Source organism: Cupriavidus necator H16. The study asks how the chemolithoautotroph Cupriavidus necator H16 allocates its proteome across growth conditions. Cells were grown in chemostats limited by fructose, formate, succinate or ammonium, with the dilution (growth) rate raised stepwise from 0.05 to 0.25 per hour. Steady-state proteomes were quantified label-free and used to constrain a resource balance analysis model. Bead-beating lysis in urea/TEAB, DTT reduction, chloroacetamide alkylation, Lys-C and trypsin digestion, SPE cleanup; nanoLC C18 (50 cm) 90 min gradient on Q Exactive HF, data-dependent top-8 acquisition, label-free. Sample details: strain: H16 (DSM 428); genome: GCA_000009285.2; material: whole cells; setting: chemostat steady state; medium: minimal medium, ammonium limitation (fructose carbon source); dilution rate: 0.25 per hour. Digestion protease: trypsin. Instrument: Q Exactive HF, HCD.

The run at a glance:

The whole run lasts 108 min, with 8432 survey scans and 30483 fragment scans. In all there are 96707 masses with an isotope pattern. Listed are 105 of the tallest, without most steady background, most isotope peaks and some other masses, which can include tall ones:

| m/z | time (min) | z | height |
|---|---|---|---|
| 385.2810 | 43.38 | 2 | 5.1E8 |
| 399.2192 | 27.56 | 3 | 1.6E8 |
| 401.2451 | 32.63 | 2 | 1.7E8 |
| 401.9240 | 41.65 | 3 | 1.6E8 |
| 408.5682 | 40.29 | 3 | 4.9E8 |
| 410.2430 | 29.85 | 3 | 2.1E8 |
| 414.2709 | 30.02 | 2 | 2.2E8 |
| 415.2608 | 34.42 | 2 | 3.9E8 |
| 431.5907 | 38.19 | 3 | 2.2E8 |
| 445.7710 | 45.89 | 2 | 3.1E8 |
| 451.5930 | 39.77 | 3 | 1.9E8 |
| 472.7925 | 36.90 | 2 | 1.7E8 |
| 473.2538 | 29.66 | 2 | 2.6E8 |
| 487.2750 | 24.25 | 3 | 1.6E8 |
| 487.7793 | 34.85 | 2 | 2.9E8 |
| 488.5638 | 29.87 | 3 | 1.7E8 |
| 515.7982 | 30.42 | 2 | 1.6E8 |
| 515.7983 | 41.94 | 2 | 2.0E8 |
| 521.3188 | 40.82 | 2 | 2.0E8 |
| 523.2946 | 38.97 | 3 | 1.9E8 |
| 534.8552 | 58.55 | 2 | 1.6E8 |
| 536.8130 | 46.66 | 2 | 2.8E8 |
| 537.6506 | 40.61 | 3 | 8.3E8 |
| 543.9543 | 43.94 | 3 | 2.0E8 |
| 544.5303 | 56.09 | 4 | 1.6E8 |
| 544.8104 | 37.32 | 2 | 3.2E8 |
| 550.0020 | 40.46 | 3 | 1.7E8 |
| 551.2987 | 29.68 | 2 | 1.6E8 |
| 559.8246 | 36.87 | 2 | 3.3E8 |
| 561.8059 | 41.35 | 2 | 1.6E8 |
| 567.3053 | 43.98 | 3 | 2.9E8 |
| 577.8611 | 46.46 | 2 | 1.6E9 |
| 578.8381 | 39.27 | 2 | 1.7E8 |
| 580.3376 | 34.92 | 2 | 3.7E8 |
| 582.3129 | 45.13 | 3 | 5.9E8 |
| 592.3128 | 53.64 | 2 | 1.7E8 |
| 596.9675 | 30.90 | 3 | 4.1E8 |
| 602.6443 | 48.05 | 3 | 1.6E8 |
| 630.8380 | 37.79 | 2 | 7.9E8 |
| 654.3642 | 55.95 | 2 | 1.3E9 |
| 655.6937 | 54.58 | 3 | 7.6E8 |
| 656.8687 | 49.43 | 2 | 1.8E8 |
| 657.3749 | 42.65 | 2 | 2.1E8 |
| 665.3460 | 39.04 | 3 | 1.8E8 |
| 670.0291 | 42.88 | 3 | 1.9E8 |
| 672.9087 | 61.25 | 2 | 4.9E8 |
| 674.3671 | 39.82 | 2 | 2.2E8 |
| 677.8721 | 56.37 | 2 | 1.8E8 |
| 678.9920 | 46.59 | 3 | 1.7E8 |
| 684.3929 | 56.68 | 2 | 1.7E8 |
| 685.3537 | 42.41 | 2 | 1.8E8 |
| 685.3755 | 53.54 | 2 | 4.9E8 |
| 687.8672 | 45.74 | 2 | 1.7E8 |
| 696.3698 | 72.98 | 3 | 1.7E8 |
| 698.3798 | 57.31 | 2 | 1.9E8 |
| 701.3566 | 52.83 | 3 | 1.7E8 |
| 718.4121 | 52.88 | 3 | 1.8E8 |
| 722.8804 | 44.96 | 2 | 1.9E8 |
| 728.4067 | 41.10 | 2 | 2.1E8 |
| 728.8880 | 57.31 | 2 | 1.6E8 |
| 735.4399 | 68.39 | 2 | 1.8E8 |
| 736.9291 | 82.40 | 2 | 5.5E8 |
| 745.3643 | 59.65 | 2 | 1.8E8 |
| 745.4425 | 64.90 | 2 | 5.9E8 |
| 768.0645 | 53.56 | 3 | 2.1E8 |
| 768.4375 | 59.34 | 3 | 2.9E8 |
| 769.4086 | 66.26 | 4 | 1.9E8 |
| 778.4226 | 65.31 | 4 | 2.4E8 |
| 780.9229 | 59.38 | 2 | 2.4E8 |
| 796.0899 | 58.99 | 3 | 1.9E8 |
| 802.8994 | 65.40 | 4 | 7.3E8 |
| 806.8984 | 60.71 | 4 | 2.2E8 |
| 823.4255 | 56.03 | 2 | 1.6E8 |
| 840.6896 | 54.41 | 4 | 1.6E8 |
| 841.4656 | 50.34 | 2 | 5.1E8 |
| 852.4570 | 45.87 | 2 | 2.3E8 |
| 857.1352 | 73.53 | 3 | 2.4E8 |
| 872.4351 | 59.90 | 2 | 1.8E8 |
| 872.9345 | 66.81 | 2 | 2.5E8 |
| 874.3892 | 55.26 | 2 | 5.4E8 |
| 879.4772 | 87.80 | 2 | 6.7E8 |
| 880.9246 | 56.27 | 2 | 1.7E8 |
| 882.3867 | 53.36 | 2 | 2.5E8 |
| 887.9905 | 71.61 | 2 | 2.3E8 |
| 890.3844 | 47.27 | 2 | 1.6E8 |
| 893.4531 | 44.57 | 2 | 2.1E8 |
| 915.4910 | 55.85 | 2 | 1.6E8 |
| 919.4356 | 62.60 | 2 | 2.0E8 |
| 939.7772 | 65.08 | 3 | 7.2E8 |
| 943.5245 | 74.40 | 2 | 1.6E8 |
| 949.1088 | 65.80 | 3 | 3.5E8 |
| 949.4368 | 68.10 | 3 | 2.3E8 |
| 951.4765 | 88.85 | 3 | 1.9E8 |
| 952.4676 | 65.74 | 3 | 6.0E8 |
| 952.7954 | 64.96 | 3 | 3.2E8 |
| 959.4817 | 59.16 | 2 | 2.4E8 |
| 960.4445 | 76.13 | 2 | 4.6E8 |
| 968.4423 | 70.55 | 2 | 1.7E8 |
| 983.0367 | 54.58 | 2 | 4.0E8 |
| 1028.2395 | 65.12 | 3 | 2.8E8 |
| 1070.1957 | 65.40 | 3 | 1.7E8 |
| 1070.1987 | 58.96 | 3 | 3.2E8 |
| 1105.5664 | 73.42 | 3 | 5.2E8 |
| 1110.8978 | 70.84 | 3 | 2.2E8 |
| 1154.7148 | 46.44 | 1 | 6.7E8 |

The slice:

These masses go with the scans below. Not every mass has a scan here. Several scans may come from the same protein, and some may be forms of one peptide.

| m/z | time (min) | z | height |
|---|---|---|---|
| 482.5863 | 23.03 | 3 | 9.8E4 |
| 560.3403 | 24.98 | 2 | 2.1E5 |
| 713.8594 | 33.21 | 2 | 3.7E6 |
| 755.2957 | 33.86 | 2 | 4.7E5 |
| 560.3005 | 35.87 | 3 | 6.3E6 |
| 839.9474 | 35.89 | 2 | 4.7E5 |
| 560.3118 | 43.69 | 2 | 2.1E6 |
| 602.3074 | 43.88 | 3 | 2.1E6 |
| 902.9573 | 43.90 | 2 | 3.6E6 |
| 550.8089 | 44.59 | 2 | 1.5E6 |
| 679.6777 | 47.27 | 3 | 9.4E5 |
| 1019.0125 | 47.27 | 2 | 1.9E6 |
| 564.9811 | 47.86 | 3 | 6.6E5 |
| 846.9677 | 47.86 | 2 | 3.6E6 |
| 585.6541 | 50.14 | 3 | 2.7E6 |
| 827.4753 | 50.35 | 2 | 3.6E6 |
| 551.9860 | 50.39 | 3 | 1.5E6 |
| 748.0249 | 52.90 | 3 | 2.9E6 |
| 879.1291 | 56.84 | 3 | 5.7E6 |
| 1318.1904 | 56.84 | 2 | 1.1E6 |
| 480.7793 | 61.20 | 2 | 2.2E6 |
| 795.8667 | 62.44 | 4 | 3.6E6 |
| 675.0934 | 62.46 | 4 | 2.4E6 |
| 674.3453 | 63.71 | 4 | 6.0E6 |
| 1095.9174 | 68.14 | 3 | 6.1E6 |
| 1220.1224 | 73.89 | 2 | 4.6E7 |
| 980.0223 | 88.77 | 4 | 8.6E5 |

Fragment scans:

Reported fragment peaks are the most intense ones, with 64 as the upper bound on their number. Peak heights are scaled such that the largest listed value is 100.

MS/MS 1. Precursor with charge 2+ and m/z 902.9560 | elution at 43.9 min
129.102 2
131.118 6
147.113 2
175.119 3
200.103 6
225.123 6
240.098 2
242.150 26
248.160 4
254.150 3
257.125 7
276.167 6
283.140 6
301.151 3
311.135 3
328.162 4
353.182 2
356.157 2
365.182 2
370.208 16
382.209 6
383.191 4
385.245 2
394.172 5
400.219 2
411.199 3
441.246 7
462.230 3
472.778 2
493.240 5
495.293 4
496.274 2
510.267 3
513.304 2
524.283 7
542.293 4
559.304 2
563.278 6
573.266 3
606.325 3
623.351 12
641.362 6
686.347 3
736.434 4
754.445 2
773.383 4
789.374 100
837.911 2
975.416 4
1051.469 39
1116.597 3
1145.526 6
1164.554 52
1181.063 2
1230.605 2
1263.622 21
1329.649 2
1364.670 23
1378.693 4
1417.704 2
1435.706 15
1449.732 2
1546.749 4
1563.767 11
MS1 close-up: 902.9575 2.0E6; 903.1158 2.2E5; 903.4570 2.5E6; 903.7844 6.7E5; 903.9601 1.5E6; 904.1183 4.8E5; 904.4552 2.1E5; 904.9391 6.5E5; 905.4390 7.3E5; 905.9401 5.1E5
Labelled peaks: 175.12 y1 +R, 276.17 y2 +T, 462.23 y4 +GE, 563.28 y5 +T, 789.37 y7 +PE, 1051.47 y9 +FD, 1164.55 y10 +L, 1263.62 y11 +V, 1364.67 y12 +T, 1435.71 y13 +A, 1563.77 y14 +Q, 242.15 b2 +IQ, 370.21 b3 +Q, 441.25 b4 +A, 542.29 b5 +T, 641.36 b6 +V, 754.45 b7 +L, 1417.70 y13-H2O, 1546.75 y14-NH3, 773.38 y14-H2O++, 225.12 b2-NH3, 353.18 b3-NH3, 524.28 b5-H2O, 623.35 b6-H2O, 736.43 b7-H2O, 200.10 QA internal, 257.13 QQ internal, 283.14 QAT-H2O internal, 301.15 QAT internal, 328.16 QQA internal, 385.25 ATVL internal, 400.22 QATV internal
Sequence: IQQATVLFDPETGETR
Estimated confidence: near certain, 99%
Other candidates: none close

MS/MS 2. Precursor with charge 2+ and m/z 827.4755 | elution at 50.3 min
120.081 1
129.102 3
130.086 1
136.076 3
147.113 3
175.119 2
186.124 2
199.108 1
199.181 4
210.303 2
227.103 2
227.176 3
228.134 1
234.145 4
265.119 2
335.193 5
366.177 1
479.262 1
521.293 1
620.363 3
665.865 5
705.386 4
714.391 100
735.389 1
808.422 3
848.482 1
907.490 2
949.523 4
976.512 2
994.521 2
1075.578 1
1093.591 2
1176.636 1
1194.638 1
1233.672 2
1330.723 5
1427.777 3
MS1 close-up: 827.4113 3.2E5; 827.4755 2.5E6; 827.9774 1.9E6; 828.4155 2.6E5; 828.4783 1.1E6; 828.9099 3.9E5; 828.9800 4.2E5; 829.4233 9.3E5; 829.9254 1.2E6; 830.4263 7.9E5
Labelled peaks: 147.11 y1 +K, 234.15 y2 +S, 335.19 y3 +T, 521.29 y5 +SV, 620.36 y6 +V, 735.39 y7 +D, 949.52 y9 +TL, 1233.67 y12 +GNI, 1330.72 y13 +P, 665.87 y13++, 1427.78 y14 +P, 714.39 y14++, 227.18 b2 +LL, 129.10 y1-H2O, 130.09 y1-NH3, 705.39 y14-H2O++, 199.18 a2, 228.13 NI internal, 366.18 PPGN internal, 479.26 PPGNI internal
Sequence: LLPPGNITLDVSVTSK
Estimated confidence: near certain, 99%
Other candidates: none close

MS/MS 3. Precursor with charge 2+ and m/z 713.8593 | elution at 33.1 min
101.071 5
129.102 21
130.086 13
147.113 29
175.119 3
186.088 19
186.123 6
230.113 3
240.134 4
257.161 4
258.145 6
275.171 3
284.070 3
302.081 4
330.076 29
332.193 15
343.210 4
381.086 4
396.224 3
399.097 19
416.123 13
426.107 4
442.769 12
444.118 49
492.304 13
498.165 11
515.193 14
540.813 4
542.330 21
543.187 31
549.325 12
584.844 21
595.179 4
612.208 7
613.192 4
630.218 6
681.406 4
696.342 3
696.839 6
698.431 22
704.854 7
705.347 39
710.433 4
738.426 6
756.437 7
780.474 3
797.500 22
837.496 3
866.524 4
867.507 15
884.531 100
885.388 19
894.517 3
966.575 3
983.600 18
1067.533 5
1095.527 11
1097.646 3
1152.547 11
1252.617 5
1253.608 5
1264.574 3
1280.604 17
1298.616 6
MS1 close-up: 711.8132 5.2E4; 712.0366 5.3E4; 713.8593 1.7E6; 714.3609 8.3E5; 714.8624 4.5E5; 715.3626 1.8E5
Labelled peaks: 147.11 y1 +K, 275.17 y2 +Q, 332.19 y3 +G, 542.33 y5 +PL, 698.43 y6 +R, 797.50 y7 +V, 884.53 y8 +S, 442.77 y8++, 983.60 y9 +V, 492.30 y9++, 1097.65 y10 +N, 549.33 y10++, 584.84 y11++ +A, 330.08 b3 +C[+39.9949]DA, 444.12 b4 +N, 543.19 b5 +V, 630.22 b6 +S, 885.39 b8 +VR, 1095.53 b10 +PL, 1152.55 b11 +G, 1280.60 b12 +Q, 129.10 y1-H2O, 130.09 y1-NH3, 257.16 y2-H2O, 258.15 y2-NH3, 681.41 y6-NH3, 780.47 y7-NH3, 866.52 y8-H2O, 867.51 y8-NH3, 966.58 y9-NH3, 540.81 y10-NH3++, 426.11 b4-H2O, 612.21 b6-H2O, 613.19 b6-NH3, 302.08 a3, 416.12 a4, 515.19 a5, 1067.53 a10, 1252.62 a12, 704.85 precursor-H2O++, 705.35 precursor-NH3++, 186.09 AN internal, 343.21 SVR internal, 396.22 PLGQ internal, 101.07 imm. Q
Sequence: C[+39.9949]DANVSVRPLGQK
Estimated confidence: likely, 75%
Other candidates: other (long shot, 25%)

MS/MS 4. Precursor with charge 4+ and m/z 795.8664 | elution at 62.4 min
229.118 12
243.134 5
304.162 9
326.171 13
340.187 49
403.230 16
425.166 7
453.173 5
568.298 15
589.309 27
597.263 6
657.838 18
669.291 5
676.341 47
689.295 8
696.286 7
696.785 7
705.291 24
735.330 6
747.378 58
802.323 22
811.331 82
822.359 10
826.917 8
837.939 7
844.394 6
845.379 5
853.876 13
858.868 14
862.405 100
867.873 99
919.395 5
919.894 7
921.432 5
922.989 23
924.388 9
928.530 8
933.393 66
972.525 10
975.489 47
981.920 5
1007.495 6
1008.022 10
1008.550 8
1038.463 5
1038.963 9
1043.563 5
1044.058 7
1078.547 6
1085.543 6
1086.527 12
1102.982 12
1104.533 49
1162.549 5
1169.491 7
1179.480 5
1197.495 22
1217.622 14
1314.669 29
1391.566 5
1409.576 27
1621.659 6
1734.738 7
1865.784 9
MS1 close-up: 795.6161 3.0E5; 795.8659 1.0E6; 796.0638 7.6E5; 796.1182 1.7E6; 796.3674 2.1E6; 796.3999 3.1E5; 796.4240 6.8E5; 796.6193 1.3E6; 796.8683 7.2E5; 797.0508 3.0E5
Labelled peaks: 304.16 y2 +ER, 403.23 y3 +V, 589.31 y4 +W, 676.34 y5 +S, 747.38 y6 +A, 862.41 y7 +D, 975.49 y8 +I, 1104.53 y9 +E, 1217.62 y10 +L, 1314.67 y11 +P, 657.84 y11++, 453.17 b4, 1197.50 b9, 1409.58 b11 +PD, 705.29 b11++, 1621.66 b13 +PD, 811.33 b13++, 1734.74 b14 +L, 867.87 b14++, 1865.78 b15 +M, 933.39 b15++, 981.92 b16++ +P, 1038.46 b17++ +L, 1102.98 b18++ +E, 844.39 y7-H2O, 845.38 y7-NH3, 1086.53 y9-H2O, 1179.48 b9-H2O, 1391.57 b11-H2O, 696.29 b11-H2O++, 802.32 b13-H2O++, 858.87 b14-H2O++, 924.39 b15-H2O++, 229.12 DL internal, 243.13 LE internal, 326.17 PDL internal, 340.19 PLE internal, 425.17 PDPD internal, 568.30 PLEID internal, 669.29 PDPDLM internal, 696.79 b11-H2O++ M+1, 1038.96 b17++ M+1
Sequence: EDAHDYRYFPDPDLMPLEIDASWVER picked at isotope +1
Estimated confidence: near certain, 99%
Other candidates: none close

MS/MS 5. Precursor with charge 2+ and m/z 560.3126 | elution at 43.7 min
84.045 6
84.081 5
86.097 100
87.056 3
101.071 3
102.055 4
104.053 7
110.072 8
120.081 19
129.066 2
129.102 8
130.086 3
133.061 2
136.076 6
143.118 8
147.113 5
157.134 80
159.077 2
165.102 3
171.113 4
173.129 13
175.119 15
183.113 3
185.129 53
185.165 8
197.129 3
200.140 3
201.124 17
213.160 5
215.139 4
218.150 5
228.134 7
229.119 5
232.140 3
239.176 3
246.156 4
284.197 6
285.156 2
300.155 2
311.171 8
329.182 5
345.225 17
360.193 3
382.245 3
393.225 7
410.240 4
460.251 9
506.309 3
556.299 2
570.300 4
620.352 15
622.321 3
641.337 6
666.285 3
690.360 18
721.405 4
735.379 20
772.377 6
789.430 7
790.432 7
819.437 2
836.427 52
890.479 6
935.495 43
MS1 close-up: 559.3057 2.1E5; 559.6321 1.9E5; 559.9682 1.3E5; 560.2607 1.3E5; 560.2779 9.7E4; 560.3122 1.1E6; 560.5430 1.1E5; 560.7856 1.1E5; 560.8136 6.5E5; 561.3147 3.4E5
Labelled peaks: 175.12 y1 +R, 246.16 y2 +A, 393.23 y3 +F, 506.31 y4 +L, 620.35 y5 +N, 735.38 y6 +D, 836.43 y7 +T, 935.50 y8 +V, 185.13 b2 +AI, 284.20 b3 +V, 157.13 a2, 173.13 VT-CO internal, 183.11 VT-H2O internal, 185.17 IV-CO internal, 200.14 NL-CO internal, 201.12 VT internal, 213.16 IV internal, 228.13 NL internal, 86.10 imm. L/I, 87.06 imm. N, 120.08 imm. F
Sequence: AIVTDNLFAR
Estimated confidence: near certain, 99%
Other candidates: none close

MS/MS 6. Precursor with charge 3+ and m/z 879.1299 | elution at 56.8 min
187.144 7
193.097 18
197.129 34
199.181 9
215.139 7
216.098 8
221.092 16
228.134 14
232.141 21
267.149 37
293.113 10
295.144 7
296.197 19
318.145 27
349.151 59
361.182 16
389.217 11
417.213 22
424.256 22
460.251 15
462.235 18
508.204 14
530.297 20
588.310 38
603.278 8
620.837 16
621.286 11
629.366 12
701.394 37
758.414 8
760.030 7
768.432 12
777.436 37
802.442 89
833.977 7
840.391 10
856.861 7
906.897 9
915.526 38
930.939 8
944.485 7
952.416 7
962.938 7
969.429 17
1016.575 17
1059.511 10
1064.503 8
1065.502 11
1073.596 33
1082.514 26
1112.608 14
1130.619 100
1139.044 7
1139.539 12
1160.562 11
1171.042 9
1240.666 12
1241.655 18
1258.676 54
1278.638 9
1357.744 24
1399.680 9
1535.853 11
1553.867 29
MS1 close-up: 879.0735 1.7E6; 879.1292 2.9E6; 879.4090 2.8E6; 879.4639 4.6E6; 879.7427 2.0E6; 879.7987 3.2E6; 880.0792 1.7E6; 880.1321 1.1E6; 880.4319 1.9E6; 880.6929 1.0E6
Labelled peaks: 232.14 y2 +GR, 361.18 y3 +E, 460.25 y4 +V, 588.31 y5 +Q, 701.39 y6 +I, 802.44 y7 +T, 915.53 y8 +I, 1016.58 y9 +T, 1073.60 y10 +G, 1130.62 y11 +G, 1258.68 y12 +Q, 1357.74 y13 +V, 1553.87 y15 +PV, 777.44 y15++, 833.98 y16++ +I, 221.09 b2 +GY, 349.15 b3 +Q, 462.24 b4 +I, 840.39 b7 +SQY, 969.43 b8 +E, 1082.51 b9 +I, 1278.64 b11 +PV, 1112.61 y11-H2O, 1240.67 y12-H2O, 1241.66 y12-NH3, 620.84 y12-H2O++, 1535.85 y15-H2O, 768.43 y15-H2O++, 1064.50 b9-H2O, 193.10 a2, 187.14 TI-CO internal, 197.13 PV internal, 215.14 TI internal, 216.10 SQ internal, 228.13 VQ internal, 293.11 YE internal, 296.20 PVV internal, 424.26 PVVQ internal, 508.20 SQYE internal, 1065.50 b9-H2O M+1
Sequence: GYQISQYEIPVVQGGTITIQVEGR
Estimated confidence: near certain, 99%
Other candidates: none close

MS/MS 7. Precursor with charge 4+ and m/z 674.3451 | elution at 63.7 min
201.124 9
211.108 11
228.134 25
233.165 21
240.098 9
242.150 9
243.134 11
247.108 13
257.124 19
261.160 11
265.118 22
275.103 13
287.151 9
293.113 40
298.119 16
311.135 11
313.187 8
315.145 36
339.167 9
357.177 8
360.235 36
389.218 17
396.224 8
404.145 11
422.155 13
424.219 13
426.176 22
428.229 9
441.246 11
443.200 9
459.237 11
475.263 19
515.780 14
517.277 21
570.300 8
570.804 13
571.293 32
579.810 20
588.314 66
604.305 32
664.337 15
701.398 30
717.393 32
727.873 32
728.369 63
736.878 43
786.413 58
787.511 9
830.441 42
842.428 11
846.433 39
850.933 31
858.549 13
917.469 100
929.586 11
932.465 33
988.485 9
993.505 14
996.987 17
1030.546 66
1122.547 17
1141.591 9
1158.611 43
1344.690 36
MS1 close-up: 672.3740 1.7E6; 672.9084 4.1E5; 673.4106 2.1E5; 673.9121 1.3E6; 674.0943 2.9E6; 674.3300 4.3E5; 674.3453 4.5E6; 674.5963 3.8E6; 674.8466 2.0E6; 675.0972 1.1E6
Labelled peaks: 360.24 y3 +GRK, 475.26 y4 +D, 604.31 y5 +E, 717.39 y6 +I, 846.43 y7 +E, 917.47 y8 +A, 459.24 y8++, 1030.55 y9 +I, 515.78 y9++, 1158.61 y10 +Q, 579.81 y10++, 1344.69 y11 +W, 736.88 y12++ +Q, 786.41 y13++ +V, 850.93 y14++ +E, 932.47 y15++ +Y, 996.99 y16++ +E, 261.16 b2 +FL, 389.22 b3 +Q, 517.28 b4 +Q, 588.31 b5 +A, 701.40 b6 +I, 830.44 b7 +E, 993.51 b8 +Y, 1122.55 b9 +E, 1141.59 y10-NH3, 570.80 y10-H2O++, 664.34 y11-NH3++, 727.87 y12-H2O++, 728.37 y12-NH3++, 842.43 y14-NH3++, 570.30 b5-H2O, 571.29 b5-NH3, 233.17 a2, 228.13 VQ internal, 242.15 LQ internal, 243.13 IE internal, 257.12 QQ internal, 265.12 EY-CO internal, 275.10 EY-H2O internal, 287.15 QW-CO internal, 293.11 EY internal, 313.19 QAI internal, 315.15 QW internal, 339.17 EVQ-H2O internal, 357.18 EVQ internal, 404.15 EYE-H2O internal, 422.16 EYE internal, 428.23 WQI internal, 441.25 LQQA internal
Sequence: FLQQAIEYEVQWQIAEIEDGRK picked at isotope +1
Estimated confidence: near certain, 99%
Other candidates: none close

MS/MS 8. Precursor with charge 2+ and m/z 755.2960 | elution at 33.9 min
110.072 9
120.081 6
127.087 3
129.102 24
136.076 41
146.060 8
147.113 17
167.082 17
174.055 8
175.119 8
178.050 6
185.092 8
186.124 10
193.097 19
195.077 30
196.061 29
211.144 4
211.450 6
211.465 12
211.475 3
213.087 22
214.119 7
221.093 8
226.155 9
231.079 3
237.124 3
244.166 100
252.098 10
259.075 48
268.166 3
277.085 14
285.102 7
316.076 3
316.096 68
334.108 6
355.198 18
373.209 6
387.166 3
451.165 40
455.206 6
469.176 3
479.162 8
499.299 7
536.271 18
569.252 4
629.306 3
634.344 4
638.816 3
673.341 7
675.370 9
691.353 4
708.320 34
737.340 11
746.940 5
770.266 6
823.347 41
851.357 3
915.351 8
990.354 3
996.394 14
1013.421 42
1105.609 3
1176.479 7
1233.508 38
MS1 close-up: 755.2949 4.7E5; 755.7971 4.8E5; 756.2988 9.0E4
Labelled peaks: none made
Sequence: none found

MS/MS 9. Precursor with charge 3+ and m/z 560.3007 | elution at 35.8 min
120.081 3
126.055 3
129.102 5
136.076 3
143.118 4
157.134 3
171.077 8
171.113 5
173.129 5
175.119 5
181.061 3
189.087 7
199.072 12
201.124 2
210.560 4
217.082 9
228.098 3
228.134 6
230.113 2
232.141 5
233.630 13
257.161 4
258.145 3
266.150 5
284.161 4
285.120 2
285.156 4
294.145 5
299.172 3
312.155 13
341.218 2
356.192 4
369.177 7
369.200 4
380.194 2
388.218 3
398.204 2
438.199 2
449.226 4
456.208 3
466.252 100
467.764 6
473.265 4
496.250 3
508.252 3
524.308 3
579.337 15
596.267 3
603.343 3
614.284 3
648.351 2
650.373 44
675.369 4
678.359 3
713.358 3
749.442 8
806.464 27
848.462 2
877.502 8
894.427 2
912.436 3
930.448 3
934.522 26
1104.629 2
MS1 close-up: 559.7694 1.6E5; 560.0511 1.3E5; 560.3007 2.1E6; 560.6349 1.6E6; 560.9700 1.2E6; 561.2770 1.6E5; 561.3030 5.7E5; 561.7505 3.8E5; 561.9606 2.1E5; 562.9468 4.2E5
Labelled peaks: 175.12 y1 +R, 232.14 y2 +G, 369.20 y3 +H, 466.25 y4 +P, 233.63 y4++, 579.34 y5 +I, 650.37 y6 +A, 749.44 y7 +V, 806.46 y8 +G, 877.50 y9 +A, 934.52 y10 +G, 467.76 y10++, 524.31 y11++ +L, 1104.63 y12 +G, 603.34 y13++ +T, 675.37 y15++ +GS, 217.08 b2 +ES, 930.45 b11, 449.23 y4-NH3, 199.07 b2-H2O, 312.16 b3-H2O, 369.18 b4-H2O, 456.21 b5-H2O, 614.28 b7-H2O, 912.44 b11-H2O, 189.09 a2, 143.12 LG-CO internal, 171.11 LG internal, 173.13 SL-CO internal, 201.12 SL internal, 228.13 GLG internal, 258.15 SLG internal, 285.16 GAGV internal, 299.17 GLGA internal, 341.22 GVAI internal
Sequence: ESLGSTGLGAGVAIPHGR
Estimated confidence: near certain, 99%
Other candidates: none close

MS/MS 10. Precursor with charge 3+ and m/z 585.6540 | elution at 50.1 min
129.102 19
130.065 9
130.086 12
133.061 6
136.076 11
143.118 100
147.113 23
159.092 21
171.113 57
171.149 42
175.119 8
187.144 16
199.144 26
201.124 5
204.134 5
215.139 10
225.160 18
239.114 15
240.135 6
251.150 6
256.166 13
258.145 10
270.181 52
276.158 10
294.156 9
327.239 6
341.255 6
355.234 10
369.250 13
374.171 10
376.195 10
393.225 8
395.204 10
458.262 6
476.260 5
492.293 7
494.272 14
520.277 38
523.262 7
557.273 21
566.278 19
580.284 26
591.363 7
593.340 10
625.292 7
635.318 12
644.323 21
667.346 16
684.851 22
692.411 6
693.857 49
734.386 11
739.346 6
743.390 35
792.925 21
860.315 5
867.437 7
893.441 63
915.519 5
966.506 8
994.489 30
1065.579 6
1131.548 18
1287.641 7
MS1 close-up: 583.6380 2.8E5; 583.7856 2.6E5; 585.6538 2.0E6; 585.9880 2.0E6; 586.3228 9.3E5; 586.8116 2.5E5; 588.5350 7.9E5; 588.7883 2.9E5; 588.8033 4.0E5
Labelled peaks: 147.11 y1 +K, 276.16 y2 +E, 520.28 y4 +PF, 667.35 y5 +F, 893.44 y7 +PE, 994.49 y8 +T, 1131.55 y9 +H, 566.28 y9++, 1287.64 y11 +GV, 644.32 y11++, 693.86 y12++ +V, 743.39 y13++ +V, 792.93 y14++ +V, 171.11 b2 +GL, 270.18 b3 +V, 369.25 b4 +V, 129.10 y1-H2O, 130.09 y1-NH3, 258.15 y2-H2O, 557.27 y9-H2O++, 635.32 y11-H2O++, 684.85 y12-H2O++, 734.39 y13-H2O++, 143.12 a2, 341.26 a4, 171.15 VV-CO internal, 199.14 VV internal, 239.11 HT internal, 256.17 VVG internal, 294.16 GVH internal, 355.23 VVVG internal, 374.17 PEF internal, 393.23 VGVH internal, 395.20 GVHT internal
Sequence: GLVVVGVHTPEFPFEK
Estimated confidence: near certain, 99%
Other candidates: none close

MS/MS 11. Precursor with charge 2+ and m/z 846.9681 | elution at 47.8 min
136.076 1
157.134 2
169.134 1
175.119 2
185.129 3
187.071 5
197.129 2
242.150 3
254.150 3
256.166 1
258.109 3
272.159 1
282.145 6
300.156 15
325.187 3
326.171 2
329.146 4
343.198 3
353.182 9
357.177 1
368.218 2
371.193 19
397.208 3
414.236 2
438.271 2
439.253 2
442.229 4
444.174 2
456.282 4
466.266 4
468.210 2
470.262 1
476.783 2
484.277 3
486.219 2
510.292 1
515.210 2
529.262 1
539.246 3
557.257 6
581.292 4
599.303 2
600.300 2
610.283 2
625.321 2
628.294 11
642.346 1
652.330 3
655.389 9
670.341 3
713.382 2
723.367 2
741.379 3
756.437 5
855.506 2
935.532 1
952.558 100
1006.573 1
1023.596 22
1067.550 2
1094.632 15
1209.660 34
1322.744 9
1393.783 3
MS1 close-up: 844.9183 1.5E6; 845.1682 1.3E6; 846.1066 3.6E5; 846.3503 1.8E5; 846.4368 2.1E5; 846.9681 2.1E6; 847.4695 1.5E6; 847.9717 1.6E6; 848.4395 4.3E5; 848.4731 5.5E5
Labelled peaks: 175.12 y1 +R, 655.39 y6, 756.44 y7 +T, 855.51 y8 +V, 952.56 y9 +P, 476.78 y9++, 1023.60 y10 +A, 1094.63 y11 +A, 1209.66 y12 +D, 1322.74 y13 +I, 1393.78 y14 +A, 187.07 b2 +EG, 300.16 b3 +I, 371.19 b4 +A, 484.28 b5 +I, 599.30 b6 +D, 670.34 b7 +A, 741.38 b8 +A, 935.53 y9-NH3, 1006.57 y10-NH3, 282.15 b3-H2O, 353.18 b4-H2O, 466.27 b5-H2O, 581.29 b6-H2O, 652.33 b7-H2O, 723.37 b8-H2O, 272.16 a3, 343.20 a4, 456.28 a5, 642.35 a7, 713.38 a8, 157.13 IA-CO internal, 169.13 PV-CO internal, 185.13 IA internal, 197.13 PV internal, 242.15 QL internal, 258.11 DAA internal
Sequence: EGIAIDAAPVTPAQLAR
Estimated confidence: near certain, 99%
Other candidates: none close

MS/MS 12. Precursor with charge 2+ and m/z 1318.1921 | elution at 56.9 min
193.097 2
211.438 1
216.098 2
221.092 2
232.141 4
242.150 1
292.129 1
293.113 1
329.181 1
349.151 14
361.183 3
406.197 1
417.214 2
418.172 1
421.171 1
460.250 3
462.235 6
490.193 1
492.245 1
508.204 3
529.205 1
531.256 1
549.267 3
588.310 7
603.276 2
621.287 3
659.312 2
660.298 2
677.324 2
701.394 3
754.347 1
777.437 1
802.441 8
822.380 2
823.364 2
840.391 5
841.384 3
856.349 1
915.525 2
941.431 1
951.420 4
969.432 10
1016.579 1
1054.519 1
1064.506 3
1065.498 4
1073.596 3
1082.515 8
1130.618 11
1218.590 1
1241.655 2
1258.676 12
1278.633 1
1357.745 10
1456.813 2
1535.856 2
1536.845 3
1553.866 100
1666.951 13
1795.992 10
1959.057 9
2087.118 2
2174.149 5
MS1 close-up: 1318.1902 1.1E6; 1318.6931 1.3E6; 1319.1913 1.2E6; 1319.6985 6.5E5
Same neutral mass as scan 6, at another charge and at about the same time. Shared peaks include scan 6's y8, y9, y10, y11, y12, y13, y15 and y15++.
Labelled peaks: 232.14 y2 +GR, 361.18 y3 +E, 460.25 y4 +V, 588.31 y5 +Q, 701.39 y6 +I, 802.44 y7 +T, 915.53 y8 +I, 1016.58 y9 +T, 1073.60 y10 +G, 1130.62 y11 +G, 1258.68 y12 +Q, 1357.75 y13 +V, 1456.81 y14 +V, 1553.87 y15 +P, 777.44 y15++, 1666.95 y16 +I, 1795.99 y17 +E, 1959.06 y18 +Y, 2087.12 y19 +Q, 2174.15 y20 +S, 221.09 b2 +GY, 349.15 b3 +Q, 462.24 b4 +I, 549.27 b5 +S, 677.32 b6 +Q, 840.39 b7 +Y, 969.43 b8 +E, 1082.52 b9 +I, 1278.63 b11 +PV, 1241.66 y12-NH3, 1535.86 y15-H2O, 1536.85 y15-NH3, 531.26 b5-H2O, 659.31 b6-H2O, 660.30 b6-NH3, 822.38 b7-H2O, 823.36 b7-NH3, 951.42 b8-H2O, 1064.51 b9-H2O, 1065.50 b9-NH3, 193.10 a2, 941.43 a8, 1054.52 a9, 216.10 SQ internal, 242.15 QI internal, 292.13 YQ internal, 293.11 YE internal, 329.18 QIS internal, 406.20 YEI internal, 421.17 QYE internal, 492.25 YQIS internal, 508.20 SQYE internal
Sequence: GYQISQYEIPVVQGGTITIQVEGR
Estimated confidence: near certain, 99%
Other candidates: none close

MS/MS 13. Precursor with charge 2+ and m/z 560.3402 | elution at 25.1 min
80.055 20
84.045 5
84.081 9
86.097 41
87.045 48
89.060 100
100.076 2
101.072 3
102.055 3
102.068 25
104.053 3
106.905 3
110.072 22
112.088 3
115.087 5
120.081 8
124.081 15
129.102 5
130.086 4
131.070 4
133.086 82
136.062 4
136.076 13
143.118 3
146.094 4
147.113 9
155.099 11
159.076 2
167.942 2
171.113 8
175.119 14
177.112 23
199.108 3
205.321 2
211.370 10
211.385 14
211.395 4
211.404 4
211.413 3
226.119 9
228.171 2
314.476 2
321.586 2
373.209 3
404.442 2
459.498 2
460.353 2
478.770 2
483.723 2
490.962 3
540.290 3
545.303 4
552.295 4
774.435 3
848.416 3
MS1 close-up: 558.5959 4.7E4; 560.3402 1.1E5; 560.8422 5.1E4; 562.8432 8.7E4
Labelled peaks: none made
Sequence: unknown

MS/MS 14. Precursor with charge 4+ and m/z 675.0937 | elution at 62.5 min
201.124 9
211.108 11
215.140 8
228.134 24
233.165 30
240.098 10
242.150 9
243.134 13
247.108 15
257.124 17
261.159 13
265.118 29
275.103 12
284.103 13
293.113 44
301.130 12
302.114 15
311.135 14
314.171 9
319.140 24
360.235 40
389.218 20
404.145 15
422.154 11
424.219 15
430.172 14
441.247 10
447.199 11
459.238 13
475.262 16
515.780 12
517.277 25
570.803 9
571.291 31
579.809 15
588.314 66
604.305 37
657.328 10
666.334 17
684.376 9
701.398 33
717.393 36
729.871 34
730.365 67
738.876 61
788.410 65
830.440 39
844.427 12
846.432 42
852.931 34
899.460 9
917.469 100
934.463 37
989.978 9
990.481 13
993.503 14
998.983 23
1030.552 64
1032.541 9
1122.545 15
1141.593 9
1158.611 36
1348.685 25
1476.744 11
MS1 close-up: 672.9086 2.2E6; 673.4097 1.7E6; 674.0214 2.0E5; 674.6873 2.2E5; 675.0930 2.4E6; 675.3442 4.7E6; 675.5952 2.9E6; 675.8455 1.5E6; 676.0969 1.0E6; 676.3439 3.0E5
Labelled peaks: 360.24 y3 +GRK, 475.26 y4 +D, 604.31 y5 +E, 717.39 y6 +I, 846.43 y7 +E, 917.47 y8 +A, 459.24 y8++, 1030.55 y9 +I, 515.78 y9++, 1158.61 y10 +Q, 579.81 y10++, 1348.69 y11 +W[+3.9949], 1476.74 y12 +Q, 738.88 y12++, 788.41 y13++ +V, 852.93 y14++ +E, 934.46 y15++ +Y, 998.98 y16++ +E, 261.16 b2 +FL, 389.22 b3 +Q, 517.28 b4 +Q, 588.31 b5 +A, 701.40 b6 +I, 830.44 b7 +E, 993.50 b8 +Y, 1122.55 b9 +E, 899.46 y8-H2O, 1141.59 y10-NH3, 570.80 y10-H2O++, 729.87 y12-H2O++, 730.37 y12-NH3++, 989.98 y16-H2O++, 571.29 b5-NH3, 684.38 b6-NH3, 233.17 a2, 215.14 IE-CO internal, 228.13 VQ internal, 242.15 LQ internal, 243.13 IE internal, 257.12 QQ internal, 265.12 EY-CO internal, 275.10 EY-H2O internal, 293.11 EY internal, 314.17 AIE internal, 319.14 QW[+3.9949] internal, 404.15 EYE-H2O internal, 422.15 EYE internal, 441.25 LQQA internal, 447.20 QW[+3.9949]Q internal, 990.48 y16-H2O++ M+1
Sequence: FLQQAIEYEVQW[+3.9949]QIAEIEDGRK
Estimated confidence: very likely, 90%
Other candidates: none close

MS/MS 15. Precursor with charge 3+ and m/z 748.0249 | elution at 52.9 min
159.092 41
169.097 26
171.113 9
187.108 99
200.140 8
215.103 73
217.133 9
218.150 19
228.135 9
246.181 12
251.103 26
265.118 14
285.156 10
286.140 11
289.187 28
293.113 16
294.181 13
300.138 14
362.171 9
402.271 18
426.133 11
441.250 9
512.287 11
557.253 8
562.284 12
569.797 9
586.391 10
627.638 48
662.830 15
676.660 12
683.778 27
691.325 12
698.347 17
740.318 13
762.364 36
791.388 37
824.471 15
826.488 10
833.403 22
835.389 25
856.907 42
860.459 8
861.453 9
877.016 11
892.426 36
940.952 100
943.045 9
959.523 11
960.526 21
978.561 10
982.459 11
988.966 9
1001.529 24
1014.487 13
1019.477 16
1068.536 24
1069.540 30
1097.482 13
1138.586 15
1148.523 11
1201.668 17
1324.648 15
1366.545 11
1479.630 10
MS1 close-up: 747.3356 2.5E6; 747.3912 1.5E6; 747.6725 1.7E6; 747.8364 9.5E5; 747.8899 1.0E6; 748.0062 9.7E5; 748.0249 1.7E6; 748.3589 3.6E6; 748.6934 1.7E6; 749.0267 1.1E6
Labelled peaks: 218.15 y2 +AK, 289.19 y3 +A, 402.27 y4 +I, 586.39 y6 +AI, 1001.53 y11, 1138.59 y12 +H, 569.80 y12++, 1324.65 y14 +GE, 662.83 y14++, 698.35 y15++ +A, 791.39 y16++ +W, 856.91 y17++ +M, 892.43 y18++ +A, 940.95 y19++ +P, 627.64 y19+++, 1014.49 y20++ +F, 676.66 y20+++, 215.10 b2 +DV, 362.17 b3 +F, 200.14 y2-H2O, 187.11 a2, 169.10 PA internal, 300.14 PAM internal, 557.25 PAMWA internal, 159.09 imm. W
Sequence: DVFPAMWAGEHGGDADAIIAAK
Estimated confidence: near certain, 99%
Other candidates: none close

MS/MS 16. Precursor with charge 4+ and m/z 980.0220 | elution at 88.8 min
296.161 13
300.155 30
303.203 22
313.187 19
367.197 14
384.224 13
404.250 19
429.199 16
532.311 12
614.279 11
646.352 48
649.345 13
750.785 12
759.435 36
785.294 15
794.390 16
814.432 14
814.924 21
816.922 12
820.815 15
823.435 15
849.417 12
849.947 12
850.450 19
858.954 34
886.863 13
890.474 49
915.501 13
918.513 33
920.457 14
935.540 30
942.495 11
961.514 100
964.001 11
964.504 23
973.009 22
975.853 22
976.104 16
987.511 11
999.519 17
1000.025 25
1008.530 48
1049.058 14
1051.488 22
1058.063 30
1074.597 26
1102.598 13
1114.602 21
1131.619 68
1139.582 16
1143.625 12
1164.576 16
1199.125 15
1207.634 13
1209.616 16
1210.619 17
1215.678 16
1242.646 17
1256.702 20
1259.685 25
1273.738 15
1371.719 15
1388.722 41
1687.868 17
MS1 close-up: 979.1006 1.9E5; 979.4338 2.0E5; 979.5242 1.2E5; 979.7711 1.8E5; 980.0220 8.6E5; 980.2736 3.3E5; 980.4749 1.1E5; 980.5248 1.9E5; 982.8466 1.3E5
Labelled peaks: none made
Sequence: unknown

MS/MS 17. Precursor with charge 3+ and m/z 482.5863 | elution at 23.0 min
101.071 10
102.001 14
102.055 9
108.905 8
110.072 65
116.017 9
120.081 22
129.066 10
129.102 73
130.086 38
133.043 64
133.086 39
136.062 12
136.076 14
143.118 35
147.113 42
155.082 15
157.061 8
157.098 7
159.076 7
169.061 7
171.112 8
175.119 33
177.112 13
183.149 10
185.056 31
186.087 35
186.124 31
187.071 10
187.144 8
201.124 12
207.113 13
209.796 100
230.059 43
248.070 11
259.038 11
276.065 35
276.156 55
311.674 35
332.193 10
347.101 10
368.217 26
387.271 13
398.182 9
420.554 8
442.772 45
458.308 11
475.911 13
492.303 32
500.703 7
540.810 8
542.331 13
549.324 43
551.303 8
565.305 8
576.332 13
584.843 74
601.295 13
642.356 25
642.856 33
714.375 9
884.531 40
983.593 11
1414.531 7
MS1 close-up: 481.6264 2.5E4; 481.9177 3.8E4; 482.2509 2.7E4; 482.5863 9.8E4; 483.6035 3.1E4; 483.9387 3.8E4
Labelled peaks: 147.11 y1 +K, 332.19 y3 +GQ, 542.33 y5 +PL, 884.53 y8 +SVR, 442.77 y8++, 983.59 y9 +V, 492.30 y9++, 549.32 y10++ +N, 584.84 y11++ +A, 642.36 y12++ +D, 276.07 b2 +C[+57.0215]D, 347.10 b3 +A, 129.10 y1-H2O, 130.09 y1-NH3, 540.81 y10-NH3++, 576.33 y11-NH3++, 133.04 a1, 248.07 a2, 475.91 precursor-H2O+++, 101.07 imm. Q, 642.86 y12++ M+1
Sequence: C[+57.0215]DANVSVRPLGQK picked at isotope +2
Estimated confidence: near certain, 99%
Other candidates: none close

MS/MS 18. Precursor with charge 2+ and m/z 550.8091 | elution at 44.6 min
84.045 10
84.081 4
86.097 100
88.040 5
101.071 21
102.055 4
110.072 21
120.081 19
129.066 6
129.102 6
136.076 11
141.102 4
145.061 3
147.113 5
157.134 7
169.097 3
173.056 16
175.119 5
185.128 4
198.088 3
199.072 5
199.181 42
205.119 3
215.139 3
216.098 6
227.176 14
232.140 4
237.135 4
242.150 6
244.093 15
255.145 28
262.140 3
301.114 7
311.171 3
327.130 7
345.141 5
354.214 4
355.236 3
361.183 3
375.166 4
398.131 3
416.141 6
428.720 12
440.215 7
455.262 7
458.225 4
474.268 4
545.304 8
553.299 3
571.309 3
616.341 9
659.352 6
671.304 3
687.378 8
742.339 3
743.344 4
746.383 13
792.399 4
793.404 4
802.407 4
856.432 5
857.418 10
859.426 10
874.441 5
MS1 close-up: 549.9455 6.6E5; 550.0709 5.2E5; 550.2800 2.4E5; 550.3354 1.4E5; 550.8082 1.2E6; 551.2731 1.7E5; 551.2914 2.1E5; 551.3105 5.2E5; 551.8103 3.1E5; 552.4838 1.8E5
Labelled peaks: none made
Sequence: unassigned

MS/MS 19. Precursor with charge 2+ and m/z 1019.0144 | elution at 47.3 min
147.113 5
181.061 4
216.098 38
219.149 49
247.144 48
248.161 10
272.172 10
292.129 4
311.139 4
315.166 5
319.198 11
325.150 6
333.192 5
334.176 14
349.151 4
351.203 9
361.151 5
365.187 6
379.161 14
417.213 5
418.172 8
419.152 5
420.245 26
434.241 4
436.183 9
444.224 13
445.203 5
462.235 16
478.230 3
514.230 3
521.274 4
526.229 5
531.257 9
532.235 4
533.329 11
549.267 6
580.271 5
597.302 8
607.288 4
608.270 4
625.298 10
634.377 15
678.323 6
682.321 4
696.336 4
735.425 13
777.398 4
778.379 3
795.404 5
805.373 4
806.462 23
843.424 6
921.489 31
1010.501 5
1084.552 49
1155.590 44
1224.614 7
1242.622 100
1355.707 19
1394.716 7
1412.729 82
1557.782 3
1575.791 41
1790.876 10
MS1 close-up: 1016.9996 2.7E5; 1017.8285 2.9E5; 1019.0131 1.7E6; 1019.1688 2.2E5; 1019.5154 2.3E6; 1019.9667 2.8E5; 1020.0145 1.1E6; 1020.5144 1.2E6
Labelled peaks: 147.11 y1 +K, 248.16 y2 +T, 319.20 y3 +A, 420.25 y4 +T, 533.33 y5 +L, 634.38 y6 +T, 735.43 y7 +T, 806.46 y8 +A, 921.49 y9 +D, 1084.55 y10 +Y, 1155.59 y11 +A, 1242.62 y12 +S, 1355.71 y13 +L, 1412.73 y14 +G, 1575.79 y15 +Y, 1790.88 y17 +SQ, 247.14 b2 +FV, 334.18 b3 +S, 462.24 b4 +Q, 625.30 b5 +Y, 682.32 b6 +G, 795.40 b7 +L, 1224.61 y12-H2O, 1394.72 y14-H2O, 1557.78 y15-H2O, 843.42 y16-H2O++, 444.22 b4-H2O, 445.20 b4-NH3, 607.29 b5-H2O, 608.27 b5-NH3, 777.40 b7-H2O, 778.38 b7-NH3, 219.15 a2, 434.24 a4, 597.30 a5, 1010.50 precursor-NH3++, 216.10 SQ internal, 292.13 QY internal, 315.17 VSQ internal, 349.15 QYG internal, 361.15 SQY-H2O internal, 379.16 SQY internal, 436.18 SQYG internal, 478.23 VSQY internal
Sequence: FVSQYGLSAYDATTLTATK
Estimated confidence: near certain, 99%
Other candidates: none close

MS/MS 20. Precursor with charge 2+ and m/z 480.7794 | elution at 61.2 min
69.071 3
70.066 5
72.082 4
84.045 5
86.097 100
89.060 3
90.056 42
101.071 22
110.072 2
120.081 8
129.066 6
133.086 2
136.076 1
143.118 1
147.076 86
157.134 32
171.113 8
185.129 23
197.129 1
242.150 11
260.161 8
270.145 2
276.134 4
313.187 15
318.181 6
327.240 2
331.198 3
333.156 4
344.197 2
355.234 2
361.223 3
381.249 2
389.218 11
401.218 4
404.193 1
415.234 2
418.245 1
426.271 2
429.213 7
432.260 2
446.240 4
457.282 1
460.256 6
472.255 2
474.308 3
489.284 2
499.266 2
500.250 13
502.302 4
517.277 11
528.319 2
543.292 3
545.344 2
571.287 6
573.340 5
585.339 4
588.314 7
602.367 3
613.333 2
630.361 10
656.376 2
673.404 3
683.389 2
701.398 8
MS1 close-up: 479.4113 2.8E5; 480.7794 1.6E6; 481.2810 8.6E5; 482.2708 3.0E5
Labelled peaks: 90.06 y1 +A, 147.08 y2 +G, 260.16 y3 +I, 331.20 y4 +A, 185.13 b2 +AI, 313.19 b3 +Q, 460.26 b4 +F, 517.28 b5 +G, 630.36 b6 +L, 701.40 b7 +A, 129.07 y2-H2O, 242.15 y3-H2O, 499.27 b5-H2O, 500.25 b5-NH3, 613.33 b6-NH3, 683.39 b7-H2O, 157.13 a2, 432.26 a4, 489.28 a5, 602.37 a6, 673.40 a7, 143.12 GL-CO internal, 171.11 GL internal, 276.13 QF internal, 318.18 FGL internal, 333.16 QFG internal, 355.23 GLAI internal, 389.22 IQF internal, 446.24 IQFG internal, 84.05 imm. Q-NH3, 86.10 imm. L/I, 101.07 imm. Q, 120.08 imm. F
Sequence: AIQFGLAIGA
Estimated confidence: near certain, 99%
Other candidates: none close

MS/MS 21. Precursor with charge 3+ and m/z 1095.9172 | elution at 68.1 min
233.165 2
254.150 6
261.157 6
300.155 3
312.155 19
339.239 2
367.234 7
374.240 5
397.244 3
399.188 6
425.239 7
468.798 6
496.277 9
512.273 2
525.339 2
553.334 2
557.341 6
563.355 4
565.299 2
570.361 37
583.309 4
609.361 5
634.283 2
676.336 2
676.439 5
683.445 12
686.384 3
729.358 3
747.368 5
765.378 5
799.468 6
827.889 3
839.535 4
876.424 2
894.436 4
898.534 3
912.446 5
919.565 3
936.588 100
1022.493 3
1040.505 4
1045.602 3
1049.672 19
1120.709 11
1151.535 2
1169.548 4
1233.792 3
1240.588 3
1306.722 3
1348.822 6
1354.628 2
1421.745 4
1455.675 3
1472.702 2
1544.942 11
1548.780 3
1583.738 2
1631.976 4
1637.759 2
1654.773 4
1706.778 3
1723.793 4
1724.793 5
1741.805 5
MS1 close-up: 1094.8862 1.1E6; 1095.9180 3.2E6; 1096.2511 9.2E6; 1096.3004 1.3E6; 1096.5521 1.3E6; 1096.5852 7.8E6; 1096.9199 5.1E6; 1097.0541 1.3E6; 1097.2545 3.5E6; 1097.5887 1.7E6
Labelled peaks: 374.24 y3 +LNK, 570.36 y5 +PV, 683.45 y6 +L, 839.54 y8 +GV, 936.59 y9 +P, 468.80 y9++, 1049.67 y10 +L, 525.34 y10++, 1120.71 y11 +A, 1233.79 y12 +L, 1348.82 y13 +D, 1544.94 y15 +PV, 1631.98 y16 +S, 261.16 b2 +IF, 765.38 b8, 912.45 b9 +F, 1040.51 b11 +GA, 1169.55 b12 +E, 1240.59 b13 +A, 1354.63 b14 +N, 1455.68 b15 +T, 1583.74 b16 +Q, 1654.77 b17 +A, 1741.81 b18 +S, 553.33 y5-NH3, 919.57 y9-NH3, 676.34 b7-H2O, 747.37 b8-H2O, 894.44 b9-H2O, 1022.49 b11-H2O, 1151.54 b12-H2O, 1637.76 b17-NH3, 1723.79 b18-H2O, 233.17 a2, 254.15 PGV internal, 300.16 DLA internal, 312.16 PVD internal, 367.23 LPGV internal, 399.19 SPVD internal, 425.24 PVDL internal, 496.28 PVDLA internal, 563.36 PGVLPV internal, 609.36 PVDLAL internal, 1724.79 b18-H2O M+1
Sequence: IFSGTSTAFGAEANTQASPVDLALPGVLPVLNK
Estimated confidence: near certain, 99%
Other candidates: none close

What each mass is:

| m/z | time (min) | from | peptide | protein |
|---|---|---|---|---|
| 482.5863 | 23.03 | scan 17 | C[+57.0215]DANVSVRPLGQK picked at isotope +2 | gatB |
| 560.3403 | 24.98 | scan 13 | unknown | - |
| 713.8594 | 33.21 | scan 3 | C[+39.9949]DANVSVRPLGQK (uncertain) | gatB, if the peptide is right |
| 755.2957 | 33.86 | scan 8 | unknown | - |
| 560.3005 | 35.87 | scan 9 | ESLGSTGLGAGVAIPHGR | PTS IIA-like nitrogen-regulatory protein PtsN (Q0KEN7) |
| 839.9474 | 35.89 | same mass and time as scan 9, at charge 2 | ESLGSTGLGAGVAIPHGR | PTS IIA-like nitrogen-regulatory protein PtsN (Q0KEN7) |
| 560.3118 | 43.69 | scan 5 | AIVTDNLFAR | PTS IIA-like nitrogen-regulatory protein PtsN (Q0KEN7) |
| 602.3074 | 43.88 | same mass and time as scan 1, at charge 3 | IQQATVLFDPETGETR | gatB |
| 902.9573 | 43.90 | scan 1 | IQQATVLFDPETGETR | gatB |
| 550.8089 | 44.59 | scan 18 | unknown | - |
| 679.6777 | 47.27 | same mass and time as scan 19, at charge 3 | FVSQYGLSAYDATTLTATK | gatB |
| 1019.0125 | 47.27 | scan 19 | FVSQYGLSAYDATTLTATK | gatB |
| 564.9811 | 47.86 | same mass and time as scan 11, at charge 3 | EGIAIDAAPVTPAQLAR | gatB |
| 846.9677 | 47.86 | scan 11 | EGIAIDAAPVTPAQLAR | gatB |
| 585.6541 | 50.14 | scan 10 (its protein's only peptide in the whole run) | GLVVVGVHTPEFPFEK | Thiol-disulfide isomerase and thioredoxins (Q0KAU5) (rests on one peptide) |
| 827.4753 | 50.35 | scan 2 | LLPPGNITLDVSVTSK | PTS IIA-like nitrogen-regulatory protein PtsN (Q0KEN7) |
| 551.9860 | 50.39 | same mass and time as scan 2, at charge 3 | LLPPGNITLDVSVTSK | PTS IIA-like nitrogen-regulatory protein PtsN (Q0KEN7) |
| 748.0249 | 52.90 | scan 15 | DVFPAMWAGEHGGDADAIIAAK | gatB |
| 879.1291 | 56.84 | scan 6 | GYQISQYEIPVVQGGTITIQVEGR | gatB |
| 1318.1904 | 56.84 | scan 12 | GYQISQYEIPVVQGGTITIQVEGR | gatB |
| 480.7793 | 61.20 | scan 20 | AIQFGLAIGA | gatB |
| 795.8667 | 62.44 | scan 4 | EDAHDYRYFPDPDLMPLEIDASWVER picked at isotope +1 | gatB |
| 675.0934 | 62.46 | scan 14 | FLQQAIEYEVQW[+3.9949]QIAEIEDGRK | gatB |
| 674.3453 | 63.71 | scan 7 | FLQQAIEYEVQWQIAEIEDGRK picked at isotope +1 | gatB |
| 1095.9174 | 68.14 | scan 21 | IFSGTSTAFGAEANTQASPVDLALPGVLPVLNK | gatB |
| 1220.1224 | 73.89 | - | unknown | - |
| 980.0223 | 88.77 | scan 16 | unknown | - |

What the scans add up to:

- Scans 1, 4, 6, 7, 11, 12, 14, 15, 17, 19, 20 and 21: 10 peptides of Aspartyl/glutamyl-tRNA(Asn/Gln) amidotransferase subunit B (gatB, Q0KFG1). These scans cover residues 21-53, 59-68, 89-112, 198-210, 226-263, 269-294, 310-328, 364-380 and 398-419 of its 485 residues. Scan 3 may belong here too.
- Scans 2, 5 and 9: 3 peptides of PTS IIA-like nitrogen-regulatory protein PtsN (H16_A0384, Q0KEN7). These scans cover residues 7-22 and 42-69 of its 151 residues.